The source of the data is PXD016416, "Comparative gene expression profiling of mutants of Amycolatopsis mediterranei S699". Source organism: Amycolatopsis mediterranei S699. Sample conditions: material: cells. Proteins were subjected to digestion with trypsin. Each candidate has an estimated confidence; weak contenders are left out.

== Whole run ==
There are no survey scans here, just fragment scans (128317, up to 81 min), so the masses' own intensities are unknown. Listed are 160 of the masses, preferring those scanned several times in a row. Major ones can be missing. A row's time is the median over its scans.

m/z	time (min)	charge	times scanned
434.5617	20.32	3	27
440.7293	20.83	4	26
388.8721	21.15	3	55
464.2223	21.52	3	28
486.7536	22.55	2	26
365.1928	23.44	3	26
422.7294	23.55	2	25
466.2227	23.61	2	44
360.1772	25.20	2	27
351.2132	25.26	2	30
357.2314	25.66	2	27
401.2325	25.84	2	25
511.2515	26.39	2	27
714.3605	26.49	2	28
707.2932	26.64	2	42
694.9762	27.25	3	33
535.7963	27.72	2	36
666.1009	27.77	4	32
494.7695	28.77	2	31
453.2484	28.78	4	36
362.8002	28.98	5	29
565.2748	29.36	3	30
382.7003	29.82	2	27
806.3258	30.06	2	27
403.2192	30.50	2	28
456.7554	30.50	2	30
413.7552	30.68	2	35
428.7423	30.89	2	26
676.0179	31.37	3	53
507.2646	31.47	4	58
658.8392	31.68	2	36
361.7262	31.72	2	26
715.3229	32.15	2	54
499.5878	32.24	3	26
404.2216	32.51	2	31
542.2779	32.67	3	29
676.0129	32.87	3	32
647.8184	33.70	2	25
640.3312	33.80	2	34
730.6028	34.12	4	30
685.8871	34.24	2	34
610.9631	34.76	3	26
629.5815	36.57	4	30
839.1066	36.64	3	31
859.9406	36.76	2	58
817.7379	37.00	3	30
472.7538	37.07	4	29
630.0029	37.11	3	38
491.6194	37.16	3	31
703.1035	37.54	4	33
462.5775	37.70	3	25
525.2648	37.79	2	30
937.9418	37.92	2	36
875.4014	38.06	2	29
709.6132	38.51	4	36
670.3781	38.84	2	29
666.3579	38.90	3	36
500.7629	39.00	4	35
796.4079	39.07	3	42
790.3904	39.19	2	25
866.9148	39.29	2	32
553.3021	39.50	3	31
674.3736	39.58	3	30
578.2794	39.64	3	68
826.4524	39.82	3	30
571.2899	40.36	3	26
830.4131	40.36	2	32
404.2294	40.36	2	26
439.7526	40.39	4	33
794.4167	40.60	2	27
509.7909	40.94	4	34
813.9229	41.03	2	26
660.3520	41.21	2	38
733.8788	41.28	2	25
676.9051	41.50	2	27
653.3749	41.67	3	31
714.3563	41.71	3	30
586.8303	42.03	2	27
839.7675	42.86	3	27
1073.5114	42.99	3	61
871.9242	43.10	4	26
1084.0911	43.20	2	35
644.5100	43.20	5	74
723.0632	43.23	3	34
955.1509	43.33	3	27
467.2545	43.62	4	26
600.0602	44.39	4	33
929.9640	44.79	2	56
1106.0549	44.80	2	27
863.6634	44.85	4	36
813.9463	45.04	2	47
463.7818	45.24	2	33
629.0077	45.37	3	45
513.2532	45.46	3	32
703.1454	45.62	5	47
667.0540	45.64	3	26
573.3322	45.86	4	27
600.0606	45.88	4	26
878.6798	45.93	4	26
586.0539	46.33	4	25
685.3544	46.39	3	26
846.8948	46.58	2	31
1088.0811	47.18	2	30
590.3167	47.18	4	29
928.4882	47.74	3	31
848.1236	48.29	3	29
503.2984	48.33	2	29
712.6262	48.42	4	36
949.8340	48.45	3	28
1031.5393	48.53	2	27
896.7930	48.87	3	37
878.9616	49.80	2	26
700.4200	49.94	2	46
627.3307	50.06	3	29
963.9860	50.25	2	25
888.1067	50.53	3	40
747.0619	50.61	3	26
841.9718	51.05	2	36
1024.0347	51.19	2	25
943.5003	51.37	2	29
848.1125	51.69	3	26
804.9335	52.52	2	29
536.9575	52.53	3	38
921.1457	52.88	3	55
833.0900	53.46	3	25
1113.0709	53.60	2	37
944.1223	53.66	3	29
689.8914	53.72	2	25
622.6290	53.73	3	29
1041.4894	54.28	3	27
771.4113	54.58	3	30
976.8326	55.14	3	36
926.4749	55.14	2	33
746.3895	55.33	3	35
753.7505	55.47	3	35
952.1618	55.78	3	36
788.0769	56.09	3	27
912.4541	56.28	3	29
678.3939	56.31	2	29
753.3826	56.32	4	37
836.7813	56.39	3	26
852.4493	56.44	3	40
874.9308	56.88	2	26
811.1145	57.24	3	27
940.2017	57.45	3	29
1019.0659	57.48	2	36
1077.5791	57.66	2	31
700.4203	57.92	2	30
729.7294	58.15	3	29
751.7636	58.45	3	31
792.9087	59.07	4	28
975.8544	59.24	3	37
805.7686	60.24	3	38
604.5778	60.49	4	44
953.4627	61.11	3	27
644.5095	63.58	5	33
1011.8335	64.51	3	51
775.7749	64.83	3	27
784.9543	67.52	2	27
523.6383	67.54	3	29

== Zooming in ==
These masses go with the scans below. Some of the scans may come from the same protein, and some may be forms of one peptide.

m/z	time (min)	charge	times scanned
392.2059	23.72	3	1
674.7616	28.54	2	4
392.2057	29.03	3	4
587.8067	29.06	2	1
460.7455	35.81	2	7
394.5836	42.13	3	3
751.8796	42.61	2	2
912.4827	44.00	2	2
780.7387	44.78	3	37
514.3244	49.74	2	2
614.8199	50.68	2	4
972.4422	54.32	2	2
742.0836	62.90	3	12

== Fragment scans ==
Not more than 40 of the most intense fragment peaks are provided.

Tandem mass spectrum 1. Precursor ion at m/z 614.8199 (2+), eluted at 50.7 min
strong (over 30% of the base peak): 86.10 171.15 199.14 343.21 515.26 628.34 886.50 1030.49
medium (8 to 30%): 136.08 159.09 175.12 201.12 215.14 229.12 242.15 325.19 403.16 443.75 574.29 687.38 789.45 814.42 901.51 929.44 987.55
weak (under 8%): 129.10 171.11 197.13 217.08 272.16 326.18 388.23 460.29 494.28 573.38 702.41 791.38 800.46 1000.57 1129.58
Candidate sequences:
* VVTDWLGDPAR | 0.99
Matched peaks: 175.12 (y1) | 343.21 (y3) | 515.26 (y5) | 628.34 (y6) | 814.42 (y7) | 929.44 (y8) | 1030.49 (y9) | 199.14 (b2) | 326.18 (y3-NH3) | 171.15 (a2) | 171.11 (int LG) | 201.12 (int VT) | 217.08 (int TD) | 403.16 (int TDW) | 86.10 (imm. L/I) | 159.09 (imm. W)
Another precursor seems to contribute: VEVTLLADGGVR/2 at m/z 614.85, with 229.12 (b2) | 388.23 (y4) | 574.29 (y6) | 687.38 (y7) | 800.46 (y8) | 901.51 (y9) | 1000.57 (y10)

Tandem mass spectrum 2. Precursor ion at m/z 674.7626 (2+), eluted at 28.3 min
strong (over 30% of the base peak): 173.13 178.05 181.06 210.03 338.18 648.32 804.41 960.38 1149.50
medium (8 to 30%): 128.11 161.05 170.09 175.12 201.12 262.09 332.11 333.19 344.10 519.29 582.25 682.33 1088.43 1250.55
Candidate sequences: none found

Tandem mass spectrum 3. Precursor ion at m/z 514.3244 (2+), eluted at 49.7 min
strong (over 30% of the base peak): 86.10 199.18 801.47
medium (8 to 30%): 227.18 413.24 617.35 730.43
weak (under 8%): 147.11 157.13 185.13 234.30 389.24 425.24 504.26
Candidate sequences:
* LIALLDLEK | 0.99
Matched peaks: 147.11 (y1) | 389.24 (y3) | 504.26 (y4) | 617.35 (y5) | 730.43 (y6) | 801.47 (y7) | 227.18 (b2) | 199.18 (a2) | 157.13 (int IA-CO) | 185.13 (int IA) | 413.24 (int ALLD) | 86.10 (imm. L/I)

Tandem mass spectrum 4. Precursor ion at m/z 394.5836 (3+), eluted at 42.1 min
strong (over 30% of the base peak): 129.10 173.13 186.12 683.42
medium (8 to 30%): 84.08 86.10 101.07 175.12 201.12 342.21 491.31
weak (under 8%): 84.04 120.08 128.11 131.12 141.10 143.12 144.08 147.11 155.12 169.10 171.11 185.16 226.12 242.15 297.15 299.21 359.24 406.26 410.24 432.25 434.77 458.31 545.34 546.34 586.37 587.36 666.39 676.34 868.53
Candidate sequences:
* TVLGKPQALVR | 0.99
Matched peaks: 175.12 (y1) | 458.31 (y4) | 586.37 (y5) | 683.42 (y6) | 342.21 (y6^2) | 406.26 (y7^2) | 868.53 (y8) | 434.77 (y8^2) | 491.31 (y9^2) | 201.12 (b2) | 666.39 (y6-NH3) | 173.13 (a2) | 143.12 (int LG-CO) | 171.11 (int LG) | 186.12 (int GK) | 226.12 (int PQ) | 297.15 (int PQA) | 299.21 (int LGK) | 410.24 (int PQAL) | 84.04 (imm. Q-NH3) | 84.08 (imm. K-NH3) | 86.10 (imm. L/I) | 101.07 (imm. Q)

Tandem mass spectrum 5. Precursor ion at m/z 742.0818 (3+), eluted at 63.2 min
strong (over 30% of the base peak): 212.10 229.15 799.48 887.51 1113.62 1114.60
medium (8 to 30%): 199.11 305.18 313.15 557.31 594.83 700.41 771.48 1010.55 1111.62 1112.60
Candidate sequences:
* FTRPVVVPNTPEGALVEITGK | 0.90
Matched peaks: 305.18 (y3) | 887.51 (y9) | 1113.62 (y11) | 557.31 (y11^2) | 700.41 (b6) | 799.48 (b7) | 1111.62 (b10) | 771.48 (a7) | 199.11 (int TP) | 212.10 (int PN) | 313.15 (int PNT)

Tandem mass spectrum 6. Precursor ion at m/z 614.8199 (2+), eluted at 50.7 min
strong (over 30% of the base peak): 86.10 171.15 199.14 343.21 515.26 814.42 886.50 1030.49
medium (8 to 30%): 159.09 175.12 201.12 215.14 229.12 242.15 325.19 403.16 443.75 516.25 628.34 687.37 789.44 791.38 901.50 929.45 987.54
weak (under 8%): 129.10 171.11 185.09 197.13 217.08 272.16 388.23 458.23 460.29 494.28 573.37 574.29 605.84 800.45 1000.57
The same precursor as scan 1 and at about the same time. Recurring here: that scan's b2, y1, y3, y5, y6, y7, y8 and y9.
Candidate sequences:
* VVTDWLGDPAR | 0.99
Matched peaks: 175.12 (y1) | 343.21 (y3) | 458.23 (y4) | 515.26 (y5) | 628.34 (y6) | 814.42 (y7) | 929.45 (y8) | 1030.49 (y9) | 199.14 (b2) | 171.15 (a2) | 171.11 (int LG) | 201.12 (int VT) | 217.08 (int TD) | 403.16 (int TDW) | 86.10 (imm. L/I) | 159.09 (imm. W)
Another precursor seems to contribute: VEVTLLADGGVR/2 at m/z 614.85, with 229.12 (b2) | 388.23 (y4) | 574.29 (y6) | 687.37 (y7) | 901.50 (y9) | 1000.57 (y10)

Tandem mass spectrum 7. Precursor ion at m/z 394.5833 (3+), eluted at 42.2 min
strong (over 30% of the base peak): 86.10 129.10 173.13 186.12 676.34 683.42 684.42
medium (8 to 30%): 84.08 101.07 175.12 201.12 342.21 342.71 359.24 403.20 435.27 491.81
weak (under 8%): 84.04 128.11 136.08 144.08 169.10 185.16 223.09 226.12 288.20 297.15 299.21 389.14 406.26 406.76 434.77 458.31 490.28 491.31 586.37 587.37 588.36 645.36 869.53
The same precursor as scan 4 and at about the same time. Recurring here: scan 4's b2, y1, y4, y5, y6, y6^2, y7^2 and y8^2.
Candidate sequences:
* TVLGKPQALVR | 0.99
Matched peaks: 175.12 (y1) | 458.31 (y4) | 586.37 (y5) | 683.42 (y6) | 342.21 (y6^2) | 406.26 (y7^2) | 434.77 (y8^2) | 201.12 (b2) | 173.13 (a2) | 186.12 (int GK) | 226.12 (int PQ) | 297.15 (int PQA) | 299.21 (int LGK) | 84.04 (imm. Q-NH3) | 84.08 (imm. K-NH3) | 86.10 (imm. L/I) | 101.07 (imm. Q)

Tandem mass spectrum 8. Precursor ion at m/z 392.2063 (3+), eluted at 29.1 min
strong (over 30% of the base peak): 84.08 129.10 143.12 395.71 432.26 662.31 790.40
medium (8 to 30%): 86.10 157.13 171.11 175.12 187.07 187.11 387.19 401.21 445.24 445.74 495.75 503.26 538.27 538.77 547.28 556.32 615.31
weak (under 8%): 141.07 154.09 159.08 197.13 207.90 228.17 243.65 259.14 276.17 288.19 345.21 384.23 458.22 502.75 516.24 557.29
Candidate sequences:
* VADVKDDGVTR | 0.99
Matched peaks: 175.12 (y1) | 276.17 (y2) | 432.26 (y4) | 547.28 (y5) | 662.31 (y6) | 790.40 (y7) | 395.71 (y7^2) | 445.24 (y8^2) | 502.75 (y9^2) | 538.27 (y10^2) | 171.11 (b2) | 259.14 (y2-NH3) | 387.19 (y7-NH3^2) | 143.12 (a2) | 159.08 (int AD-CO) | 187.07 (int AD) | 228.17 (int VK) | 458.22 (int DVKD) | 84.08 (imm. K-NH3) | 445.74 (y8^2 13C) | 538.77 (y10^2 13C)

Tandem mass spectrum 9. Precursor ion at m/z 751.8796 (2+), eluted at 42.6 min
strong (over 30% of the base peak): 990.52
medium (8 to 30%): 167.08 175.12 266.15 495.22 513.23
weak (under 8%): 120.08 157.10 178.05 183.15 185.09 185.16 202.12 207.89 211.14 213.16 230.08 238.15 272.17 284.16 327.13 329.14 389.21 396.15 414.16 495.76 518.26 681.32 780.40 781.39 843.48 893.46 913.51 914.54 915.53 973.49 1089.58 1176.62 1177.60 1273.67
Candidate sequences:
* GGDPSVPIVYEVDR | 0.99
Matched peaks: 175.12 (y1) | 389.21 (y3) | 518.26 (y4) | 681.32 (y5) | 780.40 (y6) | 893.46 (y7) | 990.52 (y8) | 495.76 (y8^2) | 1089.58 (y9) | 1176.62 (y10) | 1273.67 (y11) | 230.08 (b3) | 327.13 (b4) | 414.16 (b5) | 513.23 (b6) | 973.49 (y8-NH3) | 396.15 (b5-H2O) | 495.22 (b6-H2O) | 157.10 (int PS-CO) | 167.08 (int PS-H2O) | 183.15 (int PI-CO) | 185.09 (int PS) | 185.16 (int IV-CO) | 211.14 (int PI) | 213.16 (int IV) | 266.15 (int PSV-H2O) | 284.16 (int PSV)

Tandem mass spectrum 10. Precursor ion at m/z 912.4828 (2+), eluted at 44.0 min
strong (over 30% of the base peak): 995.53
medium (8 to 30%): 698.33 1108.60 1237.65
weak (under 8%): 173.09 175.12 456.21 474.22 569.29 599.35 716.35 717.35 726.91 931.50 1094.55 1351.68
Candidate sequences:
* TAATELEIPGGGQPVLDR | 0.90
Matched peaks: 175.12 (y1) | 599.35 (y5) | 995.53 (y10) | 1108.60 (y11) | 1237.65 (y12) | 173.09 (b2) | 474.22 (b5) | 716.35 (b7) | 456.21 (b5-H2O) | 569.29 (b6-H2O) | 698.33 (b7-H2O)

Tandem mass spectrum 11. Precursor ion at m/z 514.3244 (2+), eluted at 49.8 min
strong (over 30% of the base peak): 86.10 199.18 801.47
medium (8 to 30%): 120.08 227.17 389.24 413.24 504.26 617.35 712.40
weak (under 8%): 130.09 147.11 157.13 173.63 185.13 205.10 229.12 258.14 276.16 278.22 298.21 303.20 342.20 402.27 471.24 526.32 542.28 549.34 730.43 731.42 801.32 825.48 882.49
Same precursor as scan 3 and at about the same time. Recurring here: scan 3's b2, y1, y3, y4, y5, y6 and y7.
Candidate sequences:
* LIALLDLEK | 0.99
Matched peaks: 147.11 (y1) | 276.16 (y2) | 389.24 (y3) | 504.26 (y4) | 617.35 (y5) | 730.43 (y6) | 801.47 (y7) | 227.17 (b2) | 298.21 (b3) | 130.09 (y1-NH3) | 258.14 (y2-H2O) | 199.18 (a2) | 157.13 (int IA-CO) | 185.13 (int IA) | 229.12 (int LD) | 342.20 (int LLD) | 413.24 (int ALLD) | 471.24 (int LDLE) | 86.10 (imm. L/I)

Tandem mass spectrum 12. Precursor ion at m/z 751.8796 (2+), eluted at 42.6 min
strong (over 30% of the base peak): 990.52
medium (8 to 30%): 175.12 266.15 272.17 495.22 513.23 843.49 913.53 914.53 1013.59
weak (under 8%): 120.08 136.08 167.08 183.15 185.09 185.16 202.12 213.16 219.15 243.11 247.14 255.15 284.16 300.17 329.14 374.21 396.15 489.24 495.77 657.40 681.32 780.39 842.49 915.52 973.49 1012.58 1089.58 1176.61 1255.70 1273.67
Same precursor as scan 9 and at about the same time. Recurring here: that scan's y1, y5, y6, y8, y8^2, y9, y10 and y11.
Candidate sequences:
* GGDPSVPIVYEVDR | 0.99
Matched peaks: 175.12 (y1) | 681.32 (y5) | 780.39 (y6) | 990.52 (y8) | 495.77 (y8^2) | 1089.58 (y9) | 1176.61 (y10) | 1273.67 (y11) | 513.23 (b6) | 973.49 (y8-NH3) | 396.15 (b5-H2O) | 495.22 (b6-H2O) | 167.08 (int PS-H2O) | 185.09 (int PS) | 185.16 (int IV-CO) | 213.16 (int IV) | 266.15 (int PSV-H2O) | 284.16 (int PSV) | 136.08 (imm. Y)
Another precursor seems to contribute: VFGGQVAGQALVAAGR/2 at m/z 750.92, with 247.14 (b2) | 374.21 (y4) | 489.24 (b5) | 657.40 (y7) | 842.49 (y9) | 1012.58 (y11)

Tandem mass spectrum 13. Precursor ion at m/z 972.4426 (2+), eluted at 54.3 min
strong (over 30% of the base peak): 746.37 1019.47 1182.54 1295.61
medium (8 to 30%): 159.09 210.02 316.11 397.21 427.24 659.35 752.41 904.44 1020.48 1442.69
Candidate sequences:
* ADEWFLYDSASPTASGAR | 0.90
Matched peaks: 659.35 (y7) | 746.37 (y8) | 904.44 (y10) | 1019.47 (y11) | 1182.54 (y12) | 1295.61 (y13) | 1442.69 (y14) | 316.11 (b3) | 159.09 (imm. W)

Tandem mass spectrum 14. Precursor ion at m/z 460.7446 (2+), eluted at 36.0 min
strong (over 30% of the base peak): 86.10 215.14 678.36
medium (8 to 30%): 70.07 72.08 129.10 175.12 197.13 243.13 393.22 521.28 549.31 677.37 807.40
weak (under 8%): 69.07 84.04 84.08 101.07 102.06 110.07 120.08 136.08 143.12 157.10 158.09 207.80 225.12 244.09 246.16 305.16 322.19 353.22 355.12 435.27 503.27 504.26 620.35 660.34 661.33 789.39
Candidate sequences:
* IEENIFR | 0.99
Matched peaks: 175.12 (y1) | 322.19 (y2) | 435.27 (y3) | 549.31 (y4) | 678.36 (y5) | 807.40 (y6) | 243.13 (b2) | 158.09 (y1-NH3) | 305.16 (y2-NH3) | 660.34 (y5-H2O) | 661.33 (y5-NH3) | 789.39 (y6-H2O) | 225.12 (b2-H2O) | 215.14 (a2) | 244.09 (int EN) | 84.04 (imm. E-H2O) | 86.10 (imm. L/I) | 102.06 (imm. E) | 120.08 (imm. F)
Another precursor seems to contribute: ELGVQFAR/2 at m/z 460.25, with 246.16 (y2) | 393.22 (y3) | 521.28 (y4) | 620.35 (y5) | 677.37 (y6)

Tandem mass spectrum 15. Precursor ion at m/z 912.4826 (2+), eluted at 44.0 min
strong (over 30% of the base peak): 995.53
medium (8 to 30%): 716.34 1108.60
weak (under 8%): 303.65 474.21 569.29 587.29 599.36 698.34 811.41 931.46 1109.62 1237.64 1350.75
Same precursor as scan 10 and at about the same time. Recurring here: scan 10's b5, b7, y5, y10, y11 and y12.
Candidate sequences:
* TAATELEIPGGGQPVLDR | 0.90
Matched peaks: 599.36 (y5) | 995.53 (y10) | 1108.60 (y11) | 1237.64 (y12) | 1350.75 (y13) | 474.21 (b5) | 587.29 (b6) | 716.34 (b7) | 569.29 (b6-H2O) | 698.34 (b7-H2O) | 811.41 (b8-H2O)

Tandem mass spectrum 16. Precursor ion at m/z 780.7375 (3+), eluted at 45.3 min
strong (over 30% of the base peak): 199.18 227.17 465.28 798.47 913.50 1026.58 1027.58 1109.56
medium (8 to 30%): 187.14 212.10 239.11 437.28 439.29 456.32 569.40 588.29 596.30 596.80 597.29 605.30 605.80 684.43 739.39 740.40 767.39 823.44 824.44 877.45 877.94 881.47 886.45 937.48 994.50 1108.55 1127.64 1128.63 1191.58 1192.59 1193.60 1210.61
Candidate sequences: unknown

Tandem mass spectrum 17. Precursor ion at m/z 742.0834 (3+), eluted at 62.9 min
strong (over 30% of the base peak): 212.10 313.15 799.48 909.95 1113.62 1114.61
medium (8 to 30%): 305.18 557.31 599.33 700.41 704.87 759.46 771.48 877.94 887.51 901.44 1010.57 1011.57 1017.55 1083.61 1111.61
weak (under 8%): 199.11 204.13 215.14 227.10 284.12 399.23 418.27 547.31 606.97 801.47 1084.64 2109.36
The same precursor as scan 5 and at about the same time. Shared peaks include scan 5's b6, b7, b10, y3, y9, y11 and y11^2.
Candidate sequences:
* FTRPVVVPNTPEGALVEITGK | 0.99
Matched peaks: 204.13 (y2) | 305.18 (y3) | 418.27 (y4) | 547.31 (y5) | 759.46 (y7) | 887.51 (y9) | 1113.62 (y11) | 557.31 (y11^2) | 700.41 (b6) | 799.48 (b7) | 1010.57 (b9) | 1111.61 (b10) | 599.33 (y12-NH3^2) | 704.87 (y14-NH3^2) | 771.48 (a7) | 199.11 (int TP) | 212.10 (int PN) | 215.14 (int IT) | 227.10 (int PE) | 284.12 (int PEG) | 313.15 (int PNT) | 1011.57 (b9 13C)

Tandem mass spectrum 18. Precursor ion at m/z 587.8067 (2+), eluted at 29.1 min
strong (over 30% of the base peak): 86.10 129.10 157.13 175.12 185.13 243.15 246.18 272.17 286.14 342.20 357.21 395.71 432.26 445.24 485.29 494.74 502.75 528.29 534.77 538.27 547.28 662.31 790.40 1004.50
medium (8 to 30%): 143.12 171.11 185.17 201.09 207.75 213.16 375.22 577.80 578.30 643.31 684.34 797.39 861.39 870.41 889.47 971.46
Same neutral mass as scan 8, in a different charge state and at about the same time. Recurring here: scan 8's y4, y5, y6, y7, y7^2, y8^2, y9^2 and y10^2.
Candidate sequences:
* VADVKDDGVTR | 0.99
Matched peaks: 175.12 (y1) | 432.26 (y4) | 547.28 (y5) | 662.31 (y6) | 790.40 (y7) | 395.71 (y7^2) | 889.47 (y8) | 445.24 (y8^2) | 1004.50 (y9) | 502.75 (y9^2) | 538.27 (y10^2) | 171.11 (b2) | 286.14 (b3) | 143.12 (a2)

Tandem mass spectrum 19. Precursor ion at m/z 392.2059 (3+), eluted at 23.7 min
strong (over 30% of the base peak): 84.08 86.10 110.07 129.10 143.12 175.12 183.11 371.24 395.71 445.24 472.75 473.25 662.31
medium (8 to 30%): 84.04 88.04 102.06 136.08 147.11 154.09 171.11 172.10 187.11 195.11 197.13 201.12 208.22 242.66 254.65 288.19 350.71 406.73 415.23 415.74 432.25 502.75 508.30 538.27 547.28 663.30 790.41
The same precursor as scan 8, but 5 min earlier. Shared peaks include that scan's y4, y5, y6, y7, y7^2, y8^2, y9^2 and y10^2.
Candidate sequences:
* VADVKDDGVTR | 0.99
Matched peaks: 175.12 (y1) | 432.25 (y4) | 547.28 (y5) | 662.31 (y6) | 790.41 (y7) | 395.71 (y7^2) | 445.24 (y8^2) | 502.75 (y9^2) | 538.27 (y10^2) | 171.11 (b2) | 415.23 (y4-NH3) | 143.12 (a2) | 84.08 (imm. K-NH3) | 88.04 (imm. D)

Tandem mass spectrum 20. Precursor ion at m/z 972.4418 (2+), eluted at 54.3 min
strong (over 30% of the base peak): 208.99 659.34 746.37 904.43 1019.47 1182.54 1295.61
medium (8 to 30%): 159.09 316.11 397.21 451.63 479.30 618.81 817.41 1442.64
Same precursor as scan 13 and at about the same time. The peaks in common include scan 13's b3, y7, y8, y10, y11, y12 and y13.
Candidate sequences:
* ADEWFLYDSASPTASGAR | 0.90
Matched peaks: 659.34 (y7) | 746.37 (y8) | 817.41 (y9) | 904.43 (y10) | 1019.47 (y11) | 1182.54 (y12) | 1295.61 (y13) | 316.11 (b3) | 159.09 (imm. W)

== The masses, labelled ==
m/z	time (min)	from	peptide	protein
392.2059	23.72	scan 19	VADVKDDGVTR	MaoC-like dehydratase (A0A9R0NR42)
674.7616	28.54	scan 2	unknown	-
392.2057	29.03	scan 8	VADVKDDGVTR	MaoC-like dehydratase (A0A9R0NR42)
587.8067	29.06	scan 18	VADVKDDGVTR	MaoC-like dehydratase (A0A9R0NR42)
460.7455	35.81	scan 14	IEENIFR	Acyl-CoA thioesterase 2 (A0A9R0NUU2)
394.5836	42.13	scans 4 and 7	TVLGKPQALVR	MaoC-like dehydratase (A0A9R0NR42)
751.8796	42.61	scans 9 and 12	GGDPSVPIVYEVDR	Acyl-CoA thioesterase 2 (A0A9R0NUU2)
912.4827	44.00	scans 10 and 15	TAATELEIPGGGQPVLDR	Acyl-CoA thioesterase 2 (A0A9R0NUU2)
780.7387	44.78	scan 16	unknown	-
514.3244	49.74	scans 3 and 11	LIALLDLEK	Acyl-CoA thioesterase 2 (A0A9R0NUU2)
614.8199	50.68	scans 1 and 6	VVTDWLGDPAR	MaoC-like dehydratase (A0A9R0NR42)
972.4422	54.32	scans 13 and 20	ADEWFLYDSASPTASGAR	Acyl-CoA thioesterase 2 (A0A9R0NUU2)
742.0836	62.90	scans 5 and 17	FTRPVVVPNTPEGALVEITGK	MaoC-like dehydratase (A0A9R0NR42)

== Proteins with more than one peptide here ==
- Scans 1, 4, 5, 6, 7, 8, 17, 18 and 19: 4 peptides of MaoC-like dehydratase (RAM_03010, A0A9R0NR42). These scans cover residues 75-85, 93-124 and 135-145 of its 146 residues.
- Scans 3, 9, 10, 11, 12, 13, 14, 15 and 20: 5 peptides of Acyl-CoA thioesterase 2 (RAM_12560, A0A9R0NUU2). These scans cover residues 4-37, 81-94 and 251-268 of its 295 residues.